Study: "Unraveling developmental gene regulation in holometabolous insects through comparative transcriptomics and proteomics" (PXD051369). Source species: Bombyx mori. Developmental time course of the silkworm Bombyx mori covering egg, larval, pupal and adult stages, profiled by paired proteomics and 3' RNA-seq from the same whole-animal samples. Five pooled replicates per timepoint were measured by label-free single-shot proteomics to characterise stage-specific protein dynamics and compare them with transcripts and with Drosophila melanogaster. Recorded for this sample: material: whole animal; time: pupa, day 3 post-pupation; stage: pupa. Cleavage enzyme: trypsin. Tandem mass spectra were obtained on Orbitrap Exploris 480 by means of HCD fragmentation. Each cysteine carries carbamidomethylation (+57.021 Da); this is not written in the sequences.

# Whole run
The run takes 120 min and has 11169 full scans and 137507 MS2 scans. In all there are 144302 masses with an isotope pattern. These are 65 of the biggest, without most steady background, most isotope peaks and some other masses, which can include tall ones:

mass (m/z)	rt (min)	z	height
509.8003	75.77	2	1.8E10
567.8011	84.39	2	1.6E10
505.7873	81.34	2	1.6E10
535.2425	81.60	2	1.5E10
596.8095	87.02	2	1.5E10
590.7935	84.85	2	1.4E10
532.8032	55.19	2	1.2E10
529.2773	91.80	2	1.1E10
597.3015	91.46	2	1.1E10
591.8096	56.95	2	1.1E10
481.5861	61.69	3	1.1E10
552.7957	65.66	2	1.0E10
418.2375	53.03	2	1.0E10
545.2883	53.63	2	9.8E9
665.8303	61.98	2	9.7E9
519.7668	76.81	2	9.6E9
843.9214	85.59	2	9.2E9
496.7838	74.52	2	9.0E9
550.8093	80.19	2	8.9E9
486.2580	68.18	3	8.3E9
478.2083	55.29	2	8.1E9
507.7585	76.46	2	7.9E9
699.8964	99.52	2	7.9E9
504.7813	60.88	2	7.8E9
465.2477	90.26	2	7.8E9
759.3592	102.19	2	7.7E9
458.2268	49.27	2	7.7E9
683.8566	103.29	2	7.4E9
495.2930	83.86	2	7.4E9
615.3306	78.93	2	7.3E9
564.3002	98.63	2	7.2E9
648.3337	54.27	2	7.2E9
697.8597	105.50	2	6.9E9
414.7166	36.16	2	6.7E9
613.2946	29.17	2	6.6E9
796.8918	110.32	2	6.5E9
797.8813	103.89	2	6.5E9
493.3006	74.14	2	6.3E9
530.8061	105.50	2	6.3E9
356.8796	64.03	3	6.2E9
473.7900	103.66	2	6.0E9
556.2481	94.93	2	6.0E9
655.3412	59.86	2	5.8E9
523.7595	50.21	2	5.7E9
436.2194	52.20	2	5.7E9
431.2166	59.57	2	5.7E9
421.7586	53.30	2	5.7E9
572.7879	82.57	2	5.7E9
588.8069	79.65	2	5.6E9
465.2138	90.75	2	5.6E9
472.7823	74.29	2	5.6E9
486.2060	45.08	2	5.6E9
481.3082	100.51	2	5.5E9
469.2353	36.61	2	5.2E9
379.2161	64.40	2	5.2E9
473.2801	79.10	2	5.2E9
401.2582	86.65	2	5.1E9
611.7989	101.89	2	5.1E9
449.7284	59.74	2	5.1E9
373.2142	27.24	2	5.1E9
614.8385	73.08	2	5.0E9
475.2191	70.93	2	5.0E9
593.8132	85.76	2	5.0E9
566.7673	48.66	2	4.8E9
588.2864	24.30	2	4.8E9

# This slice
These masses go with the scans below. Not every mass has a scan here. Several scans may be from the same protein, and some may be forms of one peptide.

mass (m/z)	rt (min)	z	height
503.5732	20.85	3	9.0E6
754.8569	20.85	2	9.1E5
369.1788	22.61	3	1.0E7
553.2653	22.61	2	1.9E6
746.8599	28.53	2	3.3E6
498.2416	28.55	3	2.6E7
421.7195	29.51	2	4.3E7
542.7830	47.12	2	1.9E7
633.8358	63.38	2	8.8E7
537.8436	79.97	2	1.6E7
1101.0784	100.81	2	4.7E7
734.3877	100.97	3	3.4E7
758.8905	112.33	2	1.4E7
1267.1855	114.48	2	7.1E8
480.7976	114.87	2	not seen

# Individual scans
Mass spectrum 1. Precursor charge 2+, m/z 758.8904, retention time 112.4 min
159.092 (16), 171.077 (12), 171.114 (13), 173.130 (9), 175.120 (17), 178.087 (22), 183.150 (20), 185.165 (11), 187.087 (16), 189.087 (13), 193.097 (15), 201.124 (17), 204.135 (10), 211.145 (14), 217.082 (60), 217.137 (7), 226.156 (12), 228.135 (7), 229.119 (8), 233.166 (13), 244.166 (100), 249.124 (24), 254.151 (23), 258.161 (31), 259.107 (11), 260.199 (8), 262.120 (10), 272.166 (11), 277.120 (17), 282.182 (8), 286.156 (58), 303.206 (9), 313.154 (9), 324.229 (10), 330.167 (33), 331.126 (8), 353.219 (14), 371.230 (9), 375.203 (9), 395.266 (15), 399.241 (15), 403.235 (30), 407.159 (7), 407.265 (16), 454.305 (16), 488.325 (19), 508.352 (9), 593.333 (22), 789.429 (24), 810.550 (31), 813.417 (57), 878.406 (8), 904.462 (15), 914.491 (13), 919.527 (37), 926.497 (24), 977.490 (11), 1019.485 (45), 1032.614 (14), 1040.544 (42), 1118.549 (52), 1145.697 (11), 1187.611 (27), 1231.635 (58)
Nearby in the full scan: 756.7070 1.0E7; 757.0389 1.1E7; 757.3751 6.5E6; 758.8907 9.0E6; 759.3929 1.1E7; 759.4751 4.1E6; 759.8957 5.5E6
Rank 1: VWLVDDWDVITR
Probability: 90%
Source protein: Mortality factor 4-like protein 1 (100271910, C0RWX3)
What each peak is:
159.092 16 imm. W
171.077 12 n/a
171.114 13 n/a
173.130 9 n/a
175.120 17 y1
178.087 22 n/a
183.150 20 n/a
185.165 11 n/a
187.087 16 n/a
189.087 13 n/a
193.097 15 n/a
201.124 17 n/a
204.135 10 n/a
211.145 14 n/a
217.082 60 n/a
217.137 7 n/a
226.156 12 n/a
228.135 7 n/a
229.119 8 n/a
233.166 13 n/a
244.166 100 n/a
249.124 24 n/a
254.151 23 n/a
258.161 31 a2
259.107 11 n/a
260.199 8 n/a
262.120 10 n/a
272.166 11 n/a
277.120 17 n/a
282.182 8 n/a
286.156 58 b2
303.206 9 n/a
313.154 9 n/a
324.229 10 n/a
330.167 33 n/a
331.126 8 n/a
353.219 14 n/a
371.230 9 n/a
375.203 9 n/a
395.266 15 n/a
399.241 15 b3
403.235 30 n/a
407.159 7 n/a
407.265 16 n/a
454.305 16 n/a
488.325 19 y4
508.352 9 n/a
593.333 22 n/a
789.429 24 y6
810.550 31 n/a
813.417 57 n/a
878.406 8 n/a
904.462 15 y7
914.491 13 n/a
919.527 37 n/a
926.497 24 n/a
977.490 11 n/a
1019.485 45 y8
1032.614 14 n/a
1040.544 42 n/a
1118.549 52 y9
1145.697 11 n/a
1187.611 27 n/a
1231.635 58 y10

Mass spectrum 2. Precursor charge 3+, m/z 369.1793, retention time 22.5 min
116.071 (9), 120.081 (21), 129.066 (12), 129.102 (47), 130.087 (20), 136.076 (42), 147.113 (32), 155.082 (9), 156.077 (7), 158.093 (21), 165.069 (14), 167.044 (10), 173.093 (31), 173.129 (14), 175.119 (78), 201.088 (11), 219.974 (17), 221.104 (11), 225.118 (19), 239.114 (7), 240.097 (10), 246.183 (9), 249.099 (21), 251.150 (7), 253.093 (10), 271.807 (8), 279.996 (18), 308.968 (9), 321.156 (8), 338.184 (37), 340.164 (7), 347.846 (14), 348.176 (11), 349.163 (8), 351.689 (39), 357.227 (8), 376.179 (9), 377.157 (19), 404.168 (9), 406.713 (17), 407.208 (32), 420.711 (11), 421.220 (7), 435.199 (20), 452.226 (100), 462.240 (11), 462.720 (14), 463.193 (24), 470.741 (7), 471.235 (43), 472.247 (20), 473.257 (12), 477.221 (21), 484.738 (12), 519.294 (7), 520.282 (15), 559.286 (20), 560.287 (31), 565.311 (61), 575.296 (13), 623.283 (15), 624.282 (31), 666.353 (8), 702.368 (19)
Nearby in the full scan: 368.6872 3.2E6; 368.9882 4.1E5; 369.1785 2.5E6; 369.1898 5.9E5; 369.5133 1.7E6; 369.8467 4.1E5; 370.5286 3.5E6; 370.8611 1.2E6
Rank 1: M[+15.9949]QQHINYR
Probability: 99%
Source protein: Sm protein B (778458, Q2F5W1)
What each peak is:
116.071 9 n/a
120.081 21 n/a
129.066 12 n/a
129.102 47 n/a
130.087 20 n/a
136.076 42 imm. Y
147.113 32 n/a
155.082 9 n/a
156.077 7 n/a
158.093 21 y1-NH3
165.069 14 n/a
167.044 10 n/a
173.093 31 n/a
173.129 14 n/a
175.119 78 y1
201.088 11 n/a
219.974 17 n/a
221.104 11 n/a
225.118 19 n/a
239.114 7 n/a
240.097 10 n/a
246.183 9 n/a
249.099 21 n/a
251.150 7 internal HI
253.093 10 n/a
271.807 8 n/a
279.996 18 n/a
308.968 9 n/a
321.156 8 y2-NH3
338.184 37 y2
340.164 7 b3-CH4SO
347.846 14 precursor-CH4SO+++
348.176 11 n/a
349.163 8 n/a
351.689 39 y5++
357.227 8 n/a
376.179 9 n/a
377.157 19 n/a
404.168 9 n/a
406.713 17 n/a
407.208 32 y6-NH3++
420.711 11 n/a
421.220 7 n/a
435.199 20 y3-NH3
452.226 100 y3
462.240 11 n/a
462.720 14 n/a
463.193 24 n/a
470.741 7 n/a
471.235 43 y7-NH3++
472.247 20 n/a
473.257 12 n/a
477.221 21 b4-CH4SO
484.738 12 n/a
519.294 7 n/a
520.282 15 n/a
559.286 20 n/a
560.287 31 n/a
565.311 61 y4
575.296 13 n/a
623.283 15 n/a
624.282 31 n/a
666.353 8 n/a
702.368 19 y5

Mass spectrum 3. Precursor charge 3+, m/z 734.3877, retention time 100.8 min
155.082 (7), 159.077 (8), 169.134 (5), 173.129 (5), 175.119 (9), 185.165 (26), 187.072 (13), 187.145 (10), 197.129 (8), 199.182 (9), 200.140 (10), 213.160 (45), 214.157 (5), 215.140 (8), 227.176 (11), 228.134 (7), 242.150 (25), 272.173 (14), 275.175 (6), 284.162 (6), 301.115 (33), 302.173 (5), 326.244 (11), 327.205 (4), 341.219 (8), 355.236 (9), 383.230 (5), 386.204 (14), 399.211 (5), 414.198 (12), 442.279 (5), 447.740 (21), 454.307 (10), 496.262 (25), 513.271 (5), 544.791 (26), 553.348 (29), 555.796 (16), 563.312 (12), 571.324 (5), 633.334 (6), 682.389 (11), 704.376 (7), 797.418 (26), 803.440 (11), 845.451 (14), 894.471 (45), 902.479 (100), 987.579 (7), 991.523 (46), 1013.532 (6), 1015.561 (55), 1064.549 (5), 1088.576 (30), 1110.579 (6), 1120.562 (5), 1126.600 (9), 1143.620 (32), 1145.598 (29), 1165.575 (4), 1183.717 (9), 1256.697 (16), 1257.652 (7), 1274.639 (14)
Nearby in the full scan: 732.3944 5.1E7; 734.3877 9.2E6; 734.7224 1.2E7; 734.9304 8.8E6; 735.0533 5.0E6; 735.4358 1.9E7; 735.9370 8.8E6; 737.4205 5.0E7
Rank 1: GENIVSLTIEGPPPPEEGLPR
Probability: 99%
Source protein: Sm protein B (778458, Q2F5W1)
What each peak is:
155.082 7 n/a
159.077 8 a2
169.134 5 n/a
173.129 5 n/a
175.119 9 y1
185.165 26 n/a
187.072 13 b2
187.145 10 n/a
197.129 8 n/a
199.182 9 n/a
200.140 10 n/a
213.160 45 n/a
214.157 5 n/a
215.140 8 n/a
227.176 11 n/a
228.134 7 n/a
242.150 25 n/a
272.173 14 y2
275.175 6 n/a
284.162 6 internal SLT-H2O
301.115 33 b3
302.173 5 internal SLT
326.244 11 n/a
327.205 4 internal NIV
341.219 8 n/a
355.236 9 n/a
383.230 5 n/a
386.204 14 a4
399.211 5 y7++
414.198 12 b4
442.279 5 y4
447.740 21 y8++
454.307 10 n/a
496.262 25 y9++
513.271 5 b5
544.791 26 y10++
553.348 29 n/a
555.796 16 n/a
563.312 12 n/a
571.324 5 y5
633.334 6 n/a
682.389 11 n/a
704.376 7 n/a
797.418 26 y7
803.440 11 n/a
845.451 14 n/a
894.471 45 y8
902.479 100 n/a
987.579 7 n/a
991.523 46 y9
1013.532 6 n/a
1015.561 55 n/a
1064.549 5 n/a
1088.576 30 y10
1110.579 6 n/a
1120.562 5 n/a
1126.600 9 n/a
1143.620 32 n/a
1145.598 29 y11
1165.575 4 n/a
1183.717 9 n/a
1256.697 16 n/a
1257.652 7 n/a
1274.639 14 y12
Probably mixed in: VLIQLGYEPLAPR [z=2] - b2 213.160, b3 326.244, b4 454.307, y5 553.348, y6 682.389, y7 845.451, y8 902.479, y9 1015.561, y10 1143.620, y11 1256.697

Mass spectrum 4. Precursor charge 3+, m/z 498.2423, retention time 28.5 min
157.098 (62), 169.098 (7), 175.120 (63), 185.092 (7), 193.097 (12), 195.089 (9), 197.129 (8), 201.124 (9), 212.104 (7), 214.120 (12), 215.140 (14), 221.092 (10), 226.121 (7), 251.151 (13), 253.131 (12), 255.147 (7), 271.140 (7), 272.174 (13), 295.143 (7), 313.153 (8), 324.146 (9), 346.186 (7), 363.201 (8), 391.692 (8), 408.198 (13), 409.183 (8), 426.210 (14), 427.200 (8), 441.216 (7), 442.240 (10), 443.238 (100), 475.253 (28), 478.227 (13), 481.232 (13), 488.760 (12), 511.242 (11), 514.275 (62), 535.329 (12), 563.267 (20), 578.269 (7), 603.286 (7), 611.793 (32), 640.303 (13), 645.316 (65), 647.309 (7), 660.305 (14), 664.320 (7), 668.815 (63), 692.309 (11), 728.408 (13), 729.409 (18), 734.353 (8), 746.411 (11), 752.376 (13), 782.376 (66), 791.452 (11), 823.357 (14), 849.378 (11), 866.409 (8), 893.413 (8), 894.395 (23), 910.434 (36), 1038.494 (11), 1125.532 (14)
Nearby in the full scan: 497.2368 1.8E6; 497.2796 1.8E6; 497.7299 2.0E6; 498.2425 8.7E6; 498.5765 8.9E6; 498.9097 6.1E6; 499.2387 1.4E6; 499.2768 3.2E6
Rank 1: GVGGPSQQHMAPGNR
Probability: 99%
Source protein: Sm protein B (778458, Q2F5W1)
What each peak is:
157.098 62 b2
169.098 7 internal AP
175.120 63 y1
185.092 7 internal PS
193.097 12 n/a
195.089 9 n/a
197.129 8 n/a
201.124 9 n/a
212.104 7 internal GGP
214.120 12 b3
215.140 14 n/a
221.092 10 n/a
226.121 7 internal APG
251.151 13 n/a
253.131 12 b4-H2O
255.147 7 n/a
271.140 7 b4
272.174 13 n/a
295.143 7 internal PSQ-H2O
313.153 8 internal PSQ
324.146 9 n/a
346.186 7 y3
363.201 8 n/a
391.692 8 y7++
408.198 13 n/a
409.183 8 n/a
426.210 14 y4-NH3
427.200 8 n/a
441.216 7 n/a
442.240 10 n/a
443.238 100 y4
475.253 28 n/a
478.227 13 n/a
481.232 13 n/a
488.760 12 n/a
511.242 11 y9-NH3++
514.275 62 y5
535.329 12 n/a
563.267 20 y10++
578.269 7 internal PSQQH
603.286 7 y11-NH3++
611.793 32 y11++
640.303 13 y12++
645.316 65 y6
647.309 7 n/a
660.305 14 y13-NH3++
664.320 7 n/a
668.815 63 y13++
692.309 11 n/a
728.408 13 n/a
729.409 18 n/a
734.353 8 n/a
746.411 11 n/a
752.376 13 n/a
782.376 66 y7
791.452 11 n/a
823.357 14 n/a
849.378 11 n/a
866.409 8 n/a
893.413 8 y8-NH3
894.395 23 n/a
910.434 36 y8
1038.494 11 y9
1125.532 14 y10

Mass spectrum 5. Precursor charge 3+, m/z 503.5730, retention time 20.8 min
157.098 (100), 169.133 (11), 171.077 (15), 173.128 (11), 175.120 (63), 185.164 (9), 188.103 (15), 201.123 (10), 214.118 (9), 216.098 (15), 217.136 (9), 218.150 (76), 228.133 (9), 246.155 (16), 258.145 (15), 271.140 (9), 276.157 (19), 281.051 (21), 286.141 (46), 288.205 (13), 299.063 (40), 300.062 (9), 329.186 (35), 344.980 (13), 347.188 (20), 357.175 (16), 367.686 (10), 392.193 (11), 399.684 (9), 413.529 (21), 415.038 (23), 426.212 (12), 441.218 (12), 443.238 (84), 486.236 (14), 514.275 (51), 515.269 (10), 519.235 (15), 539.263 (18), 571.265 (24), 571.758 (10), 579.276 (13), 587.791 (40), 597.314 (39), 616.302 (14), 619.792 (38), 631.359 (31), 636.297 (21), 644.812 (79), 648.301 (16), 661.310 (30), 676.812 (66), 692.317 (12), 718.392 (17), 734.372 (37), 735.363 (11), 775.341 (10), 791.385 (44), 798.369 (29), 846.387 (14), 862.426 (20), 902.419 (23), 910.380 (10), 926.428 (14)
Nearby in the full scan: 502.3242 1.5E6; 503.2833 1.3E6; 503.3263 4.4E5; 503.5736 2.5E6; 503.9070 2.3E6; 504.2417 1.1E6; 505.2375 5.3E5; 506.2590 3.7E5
Compared with scan 4, the neutral mass is about 15.99 Da heavier. The peaks in common include that scan's b2, b3, b4, y1, y4 and y5. Shifted by that mass, divided by the ion's charge: scan 4's y6 to 661.310, y7 to 798.369, y8 to 926.428, y10++ to 571.265, y11++ to 619.792.
Rank 1: GVGGPSQQHM[+15.9949]APGNR
Probability: 99%
Source protein: Sm protein B (778458, Q2F5W1)
What each peak is:
157.098 100 b2
169.133 11 n/a
171.077 15 n/a
173.128 11 n/a
175.120 63 y1
185.164 9 n/a
188.103 15 n/a
201.123 10 n/a
214.118 9 b3
216.098 15 n/a
217.136 9 n/a
218.150 76 n/a
228.133 9 n/a
246.155 16 n/a
258.145 15 n/a
271.140 9 b4
276.157 19 n/a
281.051 21 n/a
286.141 46 n/a
288.205 13 n/a
299.063 40 n/a
300.062 9 n/a
329.186 35 n/a
344.980 13 n/a
347.188 20 n/a
357.175 16 n/a
367.686 10 n/a
392.193 11 n/a
399.684 9 n/a
413.529 21 n/a
415.038 23 n/a
426.212 12 y4-NH3
441.218 12 n/a
443.238 84 y4
486.236 14 n/a
514.275 51 y5
515.269 10 n/a
519.235 15 y9-NH3++
539.263 18 y10-CH4SO++
571.265 24 y10++
571.758 10 n/a
579.276 13 n/a
587.791 40 y11-CH4SO++
597.314 39 y6-CH4SO
616.302 14 y12-CH4SO++
619.792 38 y11++
631.359 31 n/a
636.297 21 n/a
644.812 79 y13-CH4SO++
648.301 16 y12++
661.310 30 y6
676.812 66 y13++
692.317 12 n/a
718.392 17 n/a
734.372 37 y7-CH4SO
735.363 11 n/a
775.341 10 n/a
791.385 44 n/a
798.369 29 y7
846.387 14 n/a
862.426 20 y8-CH4SO
902.419 23 n/a
910.380 10 n/a
926.428 14 y8

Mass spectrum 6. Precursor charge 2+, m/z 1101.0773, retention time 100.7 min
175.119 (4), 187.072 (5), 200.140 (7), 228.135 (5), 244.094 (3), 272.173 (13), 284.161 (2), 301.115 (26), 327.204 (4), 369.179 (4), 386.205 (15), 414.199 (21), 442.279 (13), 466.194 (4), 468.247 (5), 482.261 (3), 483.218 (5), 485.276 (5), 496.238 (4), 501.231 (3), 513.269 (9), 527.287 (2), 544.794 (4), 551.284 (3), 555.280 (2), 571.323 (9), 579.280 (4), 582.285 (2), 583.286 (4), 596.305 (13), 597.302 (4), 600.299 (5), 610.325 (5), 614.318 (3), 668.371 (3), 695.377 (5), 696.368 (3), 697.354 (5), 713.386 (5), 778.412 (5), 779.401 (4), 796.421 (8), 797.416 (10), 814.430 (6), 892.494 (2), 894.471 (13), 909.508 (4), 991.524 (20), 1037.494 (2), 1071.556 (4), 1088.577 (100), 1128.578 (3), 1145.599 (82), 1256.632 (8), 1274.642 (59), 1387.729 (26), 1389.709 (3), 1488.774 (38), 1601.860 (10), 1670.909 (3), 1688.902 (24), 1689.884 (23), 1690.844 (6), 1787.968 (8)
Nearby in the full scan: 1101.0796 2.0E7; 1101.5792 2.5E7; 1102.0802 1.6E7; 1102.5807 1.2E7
Same neutral mass as scan 3, at another charge and at about the same time. The peaks in common include scan 3's y5, y7, y8, y9, y10, y10++, y11 and y12.
Rank 1: GENIVSLTIEGPPPPEEGLPR
Probability: 99%
Source protein: Sm protein B (778458, Q2F5W1)
What each peak is:
175.119 4 y1
187.072 5 b2
200.140 7 internal NI-CO
228.135 5 internal NI
244.094 3 internal EN
272.173 13 y2
284.161 2 n/a
301.115 26 b3
327.204 4 internal NIV
369.179 4 n/a
386.205 15 a4
414.199 21 b4
442.279 13 y4
466.194 4 n/a
468.247 5 n/a
482.261 3 n/a
483.218 5 n/a
485.276 5 a5
496.238 4 b5-NH3
501.231 3 n/a
513.269 9 b5
527.287 2 n/a
544.794 4 y10++
551.284 3 n/a
555.280 2 n/a
571.323 9 y5
579.280 4 n/a
582.285 2 b6-H2O
583.286 4 n/a
596.305 13 n/a
597.302 4 n/a
600.299 5 b6
610.325 5 n/a
614.318 3 n/a
668.371 3 n/a
695.377 5 b7-H2O
696.368 3 n/a
697.354 5 n/a
713.386 5 b7
778.412 5 n/a
779.401 4 y7-H2O
796.421 8 b8-H2O
797.416 10 y7
814.430 6 b8
892.494 2 n/a
894.471 13 y8
909.508 4 b9-H2O
991.524 20 y9
1037.494 2 n/a
1071.556 4 y10-NH3
1088.577 100 y10
1128.578 3 y11-NH3
1145.599 82 y11
1256.632 8 y12-H2O
1274.642 59 y12
1387.729 26 y13
1389.709 3 n/a
1488.774 38 y14
1601.860 10 y15
1670.909 3 n/a
1688.902 24 y16
1689.884 23 n/a
1690.844 6 n/a
1787.968 8 y17

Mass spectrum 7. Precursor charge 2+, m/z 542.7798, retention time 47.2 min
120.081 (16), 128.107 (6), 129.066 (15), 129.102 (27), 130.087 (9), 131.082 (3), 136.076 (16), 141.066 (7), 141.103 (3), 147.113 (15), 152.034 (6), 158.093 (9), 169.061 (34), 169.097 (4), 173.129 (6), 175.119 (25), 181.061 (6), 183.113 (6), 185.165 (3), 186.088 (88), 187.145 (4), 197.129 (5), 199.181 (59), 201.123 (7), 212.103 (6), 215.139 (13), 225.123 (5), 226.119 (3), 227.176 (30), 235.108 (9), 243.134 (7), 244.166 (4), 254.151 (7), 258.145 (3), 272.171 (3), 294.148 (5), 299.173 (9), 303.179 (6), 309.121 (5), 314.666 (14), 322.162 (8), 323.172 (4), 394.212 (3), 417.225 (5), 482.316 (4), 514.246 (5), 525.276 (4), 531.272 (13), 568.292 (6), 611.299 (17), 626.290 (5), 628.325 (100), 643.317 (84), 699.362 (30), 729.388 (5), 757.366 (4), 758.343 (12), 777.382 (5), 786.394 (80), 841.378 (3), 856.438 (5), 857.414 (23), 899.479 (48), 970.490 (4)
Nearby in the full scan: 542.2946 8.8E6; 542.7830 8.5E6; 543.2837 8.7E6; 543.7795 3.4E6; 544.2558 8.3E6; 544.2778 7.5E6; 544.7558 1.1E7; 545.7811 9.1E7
Rank 1: GQLSAPPQMR
Probability: 90%
Source protein: Sm protein B (778458, Q2F5W1)
What each peak is:
120.081 16 n/a
128.107 6 n/a
129.066 15 n/a
129.102 27 n/a
130.087 9 n/a
131.082 3 n/a
136.076 16 n/a
141.066 7 n/a
141.103 3 internal AP-CO
147.113 15 n/a
152.034 6 n/a
158.093 9 a2
169.061 34 b2-NH3
169.097 4 internal AP
173.129 6 internal LS-CO
175.119 25 y1
181.061 6 n/a
183.113 6 internal LS-H2O
185.165 3 n/a
186.088 88 b2
187.145 4 n/a
197.129 5 n/a
199.181 59 n/a
201.123 7 internal LS
212.103 6 n/a
215.139 13 n/a
225.123 5 n/a
226.119 3 internal PQ
227.176 30 n/a
235.108 9 n/a
243.134 7 n/a
244.166 4 n/a
254.151 7 n/a
258.145 3 n/a
272.171 3 n/a
294.148 5 n/a
299.173 9 b3
303.179 6 n/a
309.121 5 n/a
314.666 14 y5++
322.162 8 n/a
323.172 4 internal PPQ
394.212 3 internal APPQ
417.225 5 n/a
482.316 4 n/a
514.246 5 y4-NH3
525.276 4 n/a
531.272 13 y4
568.292 6 n/a
611.299 17 y5-NH3
626.290 5 n/a
628.325 100 y5
643.317 84 n/a
699.362 30 y6
729.388 5 n/a
757.366 4 n/a
758.343 12 n/a
777.382 5 n/a
786.394 80 y7
841.378 3 n/a
856.438 5 n/a
857.414 23 n/a
899.479 48 y8
970.490 4 n/a

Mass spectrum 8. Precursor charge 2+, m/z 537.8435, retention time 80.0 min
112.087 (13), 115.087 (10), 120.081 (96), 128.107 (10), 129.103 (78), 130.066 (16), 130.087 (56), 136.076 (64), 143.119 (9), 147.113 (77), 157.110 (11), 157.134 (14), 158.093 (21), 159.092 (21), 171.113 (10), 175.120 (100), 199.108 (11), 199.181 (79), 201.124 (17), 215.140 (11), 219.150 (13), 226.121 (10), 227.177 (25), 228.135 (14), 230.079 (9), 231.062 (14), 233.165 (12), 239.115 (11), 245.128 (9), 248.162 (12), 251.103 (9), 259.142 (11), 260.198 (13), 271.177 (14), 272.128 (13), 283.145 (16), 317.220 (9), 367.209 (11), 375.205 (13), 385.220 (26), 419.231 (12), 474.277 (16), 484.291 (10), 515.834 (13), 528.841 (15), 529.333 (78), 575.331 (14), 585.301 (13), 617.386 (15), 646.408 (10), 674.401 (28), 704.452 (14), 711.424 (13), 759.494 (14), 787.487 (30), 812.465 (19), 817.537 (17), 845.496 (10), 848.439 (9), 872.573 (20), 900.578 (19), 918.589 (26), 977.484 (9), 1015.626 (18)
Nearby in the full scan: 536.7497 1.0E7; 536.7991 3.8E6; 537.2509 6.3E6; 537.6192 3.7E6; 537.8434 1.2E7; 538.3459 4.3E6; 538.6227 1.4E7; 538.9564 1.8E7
Rank 1: RTLGFVLLR
Probability: 99%
Source protein: Sm protein B (778458, Q2F5W1)
What each peak is:
112.087 13 imm. R-NH3
115.087 10 n/a
120.081 96 imm. F
128.107 10 n/a
129.103 78 n/a
130.066 16 n/a
130.087 56 n/a
136.076 64 n/a
143.119 9 n/a
147.113 77 n/a
157.110 11 y1-H2O
157.134 14 n/a
158.093 21 y1-NH3
159.092 21 n/a
171.113 10 n/a
175.120 100 y1
199.108 11 n/a
199.181 79 n/a
201.124 17 n/a
215.140 11 n/a
219.150 13 n/a
226.121 10 n/a
227.177 25 n/a
228.135 14 n/a
230.079 9 n/a
231.062 14 n/a
233.165 12 n/a
239.115 11 n/a
245.128 9 n/a
248.162 12 n/a
251.103 9 n/a
259.142 11 n/a
260.198 13 n/a
271.177 14 y2-NH3
272.128 13 n/a
283.145 16 n/a
317.220 9 n/a
367.209 11 n/a
375.205 13 n/a
385.220 26 n/a
419.231 12 internal TLGF
474.277 16 n/a
484.291 10 n/a
515.834 13 n/a
528.841 15 precursor-H2O++
529.333 78 precursor-NH3++
575.331 14 b5
585.301 13 n/a
617.386 15 n/a
646.408 10 a6
674.401 28 b6
704.452 14 y6
711.424 13 n/a
759.494 14 a7
787.487 30 b7
812.465 19 n/a
817.537 17 y7
845.496 10 n/a
848.439 9 n/a
872.573 20 a8
900.578 19 b8
918.589 26 y8
977.484 9 n/a
1015.626 18 n/a

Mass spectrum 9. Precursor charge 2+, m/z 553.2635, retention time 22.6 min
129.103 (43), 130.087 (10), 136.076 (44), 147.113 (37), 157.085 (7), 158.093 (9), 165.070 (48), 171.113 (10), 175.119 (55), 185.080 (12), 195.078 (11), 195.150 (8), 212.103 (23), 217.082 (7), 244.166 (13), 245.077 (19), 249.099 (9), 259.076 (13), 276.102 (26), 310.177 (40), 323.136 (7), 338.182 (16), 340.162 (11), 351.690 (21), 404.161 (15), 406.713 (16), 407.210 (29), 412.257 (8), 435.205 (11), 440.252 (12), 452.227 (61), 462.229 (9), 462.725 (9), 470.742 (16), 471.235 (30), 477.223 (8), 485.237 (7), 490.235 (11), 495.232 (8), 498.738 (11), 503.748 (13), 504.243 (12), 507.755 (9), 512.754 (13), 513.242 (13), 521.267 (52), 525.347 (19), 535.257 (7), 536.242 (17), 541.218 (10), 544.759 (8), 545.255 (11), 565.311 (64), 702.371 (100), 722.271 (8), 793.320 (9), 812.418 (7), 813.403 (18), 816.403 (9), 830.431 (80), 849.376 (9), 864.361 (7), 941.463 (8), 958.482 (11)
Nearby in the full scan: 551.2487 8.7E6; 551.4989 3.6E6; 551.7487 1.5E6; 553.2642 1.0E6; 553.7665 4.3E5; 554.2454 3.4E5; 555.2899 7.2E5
Same neutral mass as scan 2, in a different charge state and at about the same time. The peaks in common include scan 2's y1, y2, y3, y4, y5 and y5++.
Rank 1: M[+15.9949]QQHINYR
Probability: 99%
Source protein: Sm protein B (778458, Q2F5W1)
What each peak is:
129.103 43 n/a
130.087 10 n/a
136.076 44 imm. Y
147.113 37 n/a
157.085 7 n/a
158.093 9 y1-NH3
165.070 48 n/a
171.113 10 n/a
175.119 55 y1
185.080 12 n/a
195.078 11 n/a
195.150 8 n/a
212.103 23 b2-CH4SO
217.082 7 n/a
244.166 13 n/a
245.077 19 n/a
249.099 9 n/a
259.076 13 b2-NH3
276.102 26 b2
310.177 40 n/a
323.136 7 n/a
338.182 16 y2
340.162 11 b3-CH4SO
351.690 21 y5++
404.161 15 b3
406.713 16 n/a
407.210 29 n/a
412.257 8 n/a
435.205 11 y3-NH3
440.252 12 n/a
452.227 61 y3
462.229 9 n/a
462.725 9 n/a
470.742 16 n/a
471.235 30 y7-NH3++
477.223 8 b4-CH4SO
485.237 7 n/a
490.235 11 n/a
495.232 8 n/a
498.738 11 n/a
503.748 13 n/a
504.243 12 n/a
507.755 9 n/a
512.754 13 n/a
513.242 13 n/a
521.267 52 precursor-CH4SO++
525.347 19 n/a
535.257 7 n/a
536.242 17 n/a
541.218 10 b4
544.759 8 n/a
545.255 11 n/a
565.311 64 y4
702.371 100 y5
722.271 8 n/a
793.320 9 n/a
812.418 7 n/a
813.403 18 y6-NH3
816.403 9 n/a
830.431 80 y6
849.376 9 n/a
864.361 7 n/a
941.463 8 y7-NH3
958.482 11 y7

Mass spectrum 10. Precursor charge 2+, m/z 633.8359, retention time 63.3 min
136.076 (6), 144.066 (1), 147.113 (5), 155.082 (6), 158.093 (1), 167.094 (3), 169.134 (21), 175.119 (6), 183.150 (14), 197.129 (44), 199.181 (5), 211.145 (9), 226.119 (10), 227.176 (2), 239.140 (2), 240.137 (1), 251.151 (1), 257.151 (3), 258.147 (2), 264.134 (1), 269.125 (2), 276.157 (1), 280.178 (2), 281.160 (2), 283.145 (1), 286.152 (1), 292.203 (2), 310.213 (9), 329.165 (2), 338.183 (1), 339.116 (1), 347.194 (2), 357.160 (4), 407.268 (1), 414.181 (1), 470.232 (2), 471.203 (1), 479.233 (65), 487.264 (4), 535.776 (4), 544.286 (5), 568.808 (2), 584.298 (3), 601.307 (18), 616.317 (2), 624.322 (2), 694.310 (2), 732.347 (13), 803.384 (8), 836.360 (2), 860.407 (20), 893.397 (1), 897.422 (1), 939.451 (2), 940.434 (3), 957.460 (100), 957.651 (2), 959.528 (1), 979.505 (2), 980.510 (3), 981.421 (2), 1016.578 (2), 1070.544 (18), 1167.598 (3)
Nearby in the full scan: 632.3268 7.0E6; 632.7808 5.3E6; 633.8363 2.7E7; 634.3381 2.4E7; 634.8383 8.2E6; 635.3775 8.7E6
Rank 1: VPLPGAMGGPGSAR
Probability: 99%
Source protein: Sm protein B (778458, Q2F5W1)
What each peak is:
136.076 6 n/a
144.066 1 n/a
147.113 5 n/a
155.082 6 internal PG
158.093 1 y1-NH3
167.094 3 n/a
169.134 21 a2
175.119 6 y1
183.150 14 internal PL-CO
197.129 44 b2
199.181 5 n/a
211.145 9 internal PL
226.119 10 internal PGA
227.176 2 n/a
239.140 2 n/a
240.137 1 n/a
251.151 1 n/a
257.151 3 n/a
258.147 2 n/a
264.134 1 n/a
269.125 2 internal GGPG
276.157 1 n/a
280.178 2 n/a
281.160 2 n/a
283.145 1 n/a
286.152 1 n/a
292.203 2 b3-H2O
310.213 9 b3
329.165 2 n/a
338.183 1 n/a
339.116 1 n/a
347.194 2 n/a
357.160 4 internal PGAM
407.268 1 b4
414.181 1 internal PGAMG
470.232 2 y5-NH3
471.203 1 internal PGAMGG
479.233 65 y11++
487.264 4 y5
535.776 4 y12++
544.286 5 y6
568.808 2 n/a
584.298 3 y13++
601.307 18 y7
616.317 2 n/a
624.322 2 n/a
694.310 2 n/a
732.347 13 y8
803.384 8 y9
836.360 2 n/a
860.407 20 y10
893.397 1 n/a
897.422 1 n/a
939.451 2 y11-H2O
940.434 3 y11-NH3
957.460 100 y11
957.651 2 n/a
959.528 1 n/a
979.505 2 n/a
980.510 3 n/a
981.421 2 n/a
1016.578 2 n/a
1070.544 18 y12
1167.598 3 y13

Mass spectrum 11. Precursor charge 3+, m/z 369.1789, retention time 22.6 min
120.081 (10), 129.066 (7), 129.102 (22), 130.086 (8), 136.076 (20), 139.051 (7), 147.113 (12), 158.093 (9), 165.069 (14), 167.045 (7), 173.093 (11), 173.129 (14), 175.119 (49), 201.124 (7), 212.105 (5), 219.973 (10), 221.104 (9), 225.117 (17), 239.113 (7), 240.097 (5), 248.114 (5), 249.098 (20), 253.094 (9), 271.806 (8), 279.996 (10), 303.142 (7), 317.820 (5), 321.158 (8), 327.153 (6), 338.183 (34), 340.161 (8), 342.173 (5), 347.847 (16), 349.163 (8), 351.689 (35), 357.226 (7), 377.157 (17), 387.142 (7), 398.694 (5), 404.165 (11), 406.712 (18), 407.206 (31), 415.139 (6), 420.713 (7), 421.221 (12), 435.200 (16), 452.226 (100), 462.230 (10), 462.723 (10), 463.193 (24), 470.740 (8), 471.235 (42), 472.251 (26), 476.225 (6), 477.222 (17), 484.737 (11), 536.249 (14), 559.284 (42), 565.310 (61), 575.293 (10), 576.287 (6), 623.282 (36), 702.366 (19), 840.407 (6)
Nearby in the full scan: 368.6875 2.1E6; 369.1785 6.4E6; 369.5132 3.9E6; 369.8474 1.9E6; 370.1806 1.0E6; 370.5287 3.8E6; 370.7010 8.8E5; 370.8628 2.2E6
The same precursor as scan 2 and at about the same time. Recurring here: scan 2's y1, y2, y3, y4, y5 and y5++.
Rank 1: M[+15.9949]QQHINYR
Probability: 99%
Source protein: Sm protein B (778458, Q2F5W1)
What each peak is:
120.081 10 n/a
129.066 7 n/a
129.102 22 n/a
130.086 8 n/a
136.076 20 imm. Y
139.051 7 n/a
147.113 12 n/a
158.093 9 y1-NH3
165.069 14 n/a
167.045 7 n/a
173.093 11 n/a
173.129 14 n/a
175.119 49 y1
201.124 7 n/a
212.105 5 b2-CH4SO
219.973 10 n/a
221.104 9 n/a
225.117 17 n/a
239.113 7 n/a
240.097 5 n/a
248.114 5 n/a
249.098 20 n/a
253.094 9 n/a
271.806 8 n/a
279.996 10 n/a
303.142 7 n/a
317.820 5 n/a
321.158 8 y2-NH3
327.153 6 n/a
338.183 34 y2
340.161 8 b3-CH4SO
342.173 5 n/a
347.847 16 precursor-CH4SO+++
349.163 8 n/a
351.689 35 y5++
357.226 7 n/a
377.157 17 n/a
387.142 7 n/a
398.694 5 n/a
404.165 11 b3
406.712 18 n/a
407.206 31 y6-NH3++
415.139 6 n/a
420.713 7 n/a
421.221 12 n/a
435.200 16 y3-NH3
452.226 100 y3
462.230 10 n/a
462.723 10 n/a
463.193 24 n/a
470.740 8 n/a
471.235 42 y7-NH3++
472.251 26 n/a
476.225 6 n/a
477.222 17 b4-CH4SO
484.737 11 n/a
536.249 14 n/a
559.284 42 n/a
565.310 61 y4
575.293 10 n/a
576.287 6 n/a
623.282 36 n/a
702.366 19 y5
840.407 6 n/a

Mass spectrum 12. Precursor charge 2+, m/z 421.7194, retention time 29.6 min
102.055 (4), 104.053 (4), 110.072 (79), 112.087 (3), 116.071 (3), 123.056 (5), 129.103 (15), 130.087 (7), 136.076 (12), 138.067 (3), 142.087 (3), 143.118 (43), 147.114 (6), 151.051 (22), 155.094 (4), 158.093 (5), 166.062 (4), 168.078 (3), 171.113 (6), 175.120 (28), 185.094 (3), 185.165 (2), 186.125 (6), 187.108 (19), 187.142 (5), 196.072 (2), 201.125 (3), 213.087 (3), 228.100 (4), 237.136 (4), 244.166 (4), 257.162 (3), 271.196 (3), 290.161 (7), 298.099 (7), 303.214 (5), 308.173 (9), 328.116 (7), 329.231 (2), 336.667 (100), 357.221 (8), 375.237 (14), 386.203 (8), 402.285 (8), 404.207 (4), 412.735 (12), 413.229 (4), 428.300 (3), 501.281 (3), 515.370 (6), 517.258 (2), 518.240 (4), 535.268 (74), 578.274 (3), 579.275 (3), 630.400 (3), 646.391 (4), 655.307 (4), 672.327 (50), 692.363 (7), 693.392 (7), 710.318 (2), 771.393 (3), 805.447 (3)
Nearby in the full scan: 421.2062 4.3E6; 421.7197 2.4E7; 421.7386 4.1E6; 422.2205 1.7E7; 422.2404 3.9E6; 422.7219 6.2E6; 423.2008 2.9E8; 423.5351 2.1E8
Rank 1: HCISAVR
Probability: 60%
Source protein: Major facilitator superfamily (MFS) profile domain-containing protein (A0A8R2M9P1), if the peptide is right
What each peak is:
102.055 4 n/a
104.053 4 n/a
110.072 79 imm. H
112.087 3 imm. R-NH3
116.071 3 n/a
123.056 5 n/a
129.103 15 n/a
130.087 7 n/a
136.076 12 n/a
138.067 3 n/a
142.087 3 n/a
143.118 43 n/a
147.114 6 n/a
151.051 22 n/a
155.094 4 n/a
158.093 5 y1-NH3
166.062 4 n/a
168.078 3 n/a
171.113 6 n/a
175.120 28 y1
185.094 3 n/a
185.165 2 n/a
186.125 6 n/a
187.108 19 n/a
187.142 5 n/a
196.072 2 n/a
201.125 3 n/a
213.087 3 n/a
228.100 4 n/a
237.136 4 n/a
244.166 4 n/a
257.162 3 y2-NH3
271.196 3 n/a
290.161 7 n/a
298.099 7 b2
303.214 5 n/a
308.173 9 n/a
328.116 7 n/a
329.231 2 n/a
336.667 100 n/a
357.221 8 n/a
375.237 14 n/a
386.203 8 n/a
402.285 8 n/a
404.207 4 n/a
412.735 12 n/a
413.229 4 n/a
428.300 3 n/a
501.281 3 n/a
515.370 6 n/a
517.258 2 n/a
518.240 4 n/a
535.268 74 n/a
578.274 3 n/a
579.275 3 n/a
630.400 3 n/a
646.391 4 n/a
655.307 4 n/a
672.327 50 n/a
692.363 7 n/a
693.392 7 n/a
710.318 2 n/a
771.393 3 n/a
805.447 3 n/a

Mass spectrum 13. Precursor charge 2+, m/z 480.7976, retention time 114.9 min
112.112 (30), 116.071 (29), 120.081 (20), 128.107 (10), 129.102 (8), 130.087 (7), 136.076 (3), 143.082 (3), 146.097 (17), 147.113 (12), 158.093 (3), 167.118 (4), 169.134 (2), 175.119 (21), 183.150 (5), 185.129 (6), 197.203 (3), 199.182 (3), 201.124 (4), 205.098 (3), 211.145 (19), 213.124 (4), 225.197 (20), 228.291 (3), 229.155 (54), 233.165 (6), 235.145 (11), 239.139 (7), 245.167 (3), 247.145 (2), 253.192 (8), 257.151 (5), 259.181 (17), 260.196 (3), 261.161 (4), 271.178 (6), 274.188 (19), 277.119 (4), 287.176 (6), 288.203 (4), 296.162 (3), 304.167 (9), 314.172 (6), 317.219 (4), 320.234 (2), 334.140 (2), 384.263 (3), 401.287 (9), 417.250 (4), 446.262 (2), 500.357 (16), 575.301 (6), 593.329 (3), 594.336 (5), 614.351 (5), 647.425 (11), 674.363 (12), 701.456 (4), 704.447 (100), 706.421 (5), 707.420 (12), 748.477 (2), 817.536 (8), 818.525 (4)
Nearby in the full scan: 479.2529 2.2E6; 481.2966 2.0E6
Against scan 8, this peptide measures about 114.09 Da lighter. The peaks in common include that scan's y1, y6 and y7.
Rank 1: [+42.0106]-TLGFVLLR
Probability: 85%
Source protein: Sm protein B (778458, Q2F5W1)
What each peak is:
112.112 30 n/a
116.071 29 a1
120.081 20 imm. F
128.107 10 n/a
129.102 8 n/a
130.087 7 n/a
136.076 3 n/a
143.082 3 n/a
146.097 17 n/a
147.113 12 n/a
158.093 3 y1-NH3
167.118 4 n/a
169.134 2 n/a
175.119 21 y1
183.150 5 n/a
185.129 6 n/a
197.203 3 n/a
199.182 3 n/a
201.124 4 n/a
205.098 3 internal GF
211.145 19 n/a
213.124 4 n/a
225.197 20 n/a
228.291 3 n/a
229.155 54 a2
233.165 6 n/a
235.145 11 n/a
239.139 7 b2-H2O
245.167 3 n/a
247.145 2 internal FV
253.192 8 n/a
257.151 5 b2
259.181 17 n/a
260.196 3 n/a
261.161 4 n/a
271.178 6 y2-NH3
274.188 19 n/a
277.119 4 n/a
287.176 6 n/a
288.203 4 y2
296.162 3 b3-H2O
304.167 9 internal GFV
314.172 6 b3
317.219 4 n/a
320.234 2 n/a
334.140 2 n/a
384.263 3 y3-NH3
401.287 9 y3
417.250 4 internal LGFV
446.262 2 n/a
500.357 16 y4
575.301 6 n/a
593.329 3 n/a
594.336 5 n/a
614.351 5 n/a
647.425 11 y5
674.363 12 n/a
701.456 4 n/a
704.447 100 y6
706.421 5 n/a
707.420 12 n/a
748.477 2 n/a
817.536 8 y7
818.525 4 n/a

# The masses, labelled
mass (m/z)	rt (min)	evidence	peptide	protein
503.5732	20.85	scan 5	GVGGPSQQHM[+15.9949]APGNR	Sm protein B (Q2F5W1)
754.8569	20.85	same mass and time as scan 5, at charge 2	GVGGPSQQHM[+15.9949]APGNR	Sm protein B (Q2F5W1)
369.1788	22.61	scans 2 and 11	M[+15.9949]QQHINYR	Sm protein B (Q2F5W1)
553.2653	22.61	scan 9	M[+15.9949]QQHINYR	Sm protein B (Q2F5W1)
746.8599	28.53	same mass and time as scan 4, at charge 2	GVGGPSQQHMAPGNR	Sm protein B (Q2F5W1)
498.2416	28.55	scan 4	GVGGPSQQHMAPGNR	Sm protein B (Q2F5W1)
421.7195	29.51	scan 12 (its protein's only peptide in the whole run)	HCISAVR (uncertain)	Major facilitator superfamily (MFS) profile domain-containing protein (A0A8R2M9P1), if the peptide is right (rests on one peptide)
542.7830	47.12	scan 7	GQLSAPPQMR	Sm protein B (Q2F5W1)
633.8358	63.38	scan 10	VPLPGAMGGPGSAR	Sm protein B (Q2F5W1)
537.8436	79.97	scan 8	RTLGFVLLR	Sm protein B (Q2F5W1)
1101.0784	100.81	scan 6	GENIVSLTIEGPPPPEEGLPR	Sm protein B (Q2F5W1)
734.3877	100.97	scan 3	GENIVSLTIEGPPPPEEGLPR	Sm protein B (Q2F5W1)
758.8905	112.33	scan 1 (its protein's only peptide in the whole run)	VWLVDDWDVITR	Mortality factor 4-like protein 1 (C0RWX3) (rests on one peptide)
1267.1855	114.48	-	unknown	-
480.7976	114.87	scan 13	[+42.0106]-TLGFVLLR	Sm protein B (Q2F5W1)

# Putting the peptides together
- Scans 2, 3, 4, 5, 6, 7, 8, 9, 10, 11 and 13: 7 peptides of Sm protein B (778458, Q2F5W1). These scans cover residues 9-16, 65-108 and 129-153 of its 187 residues.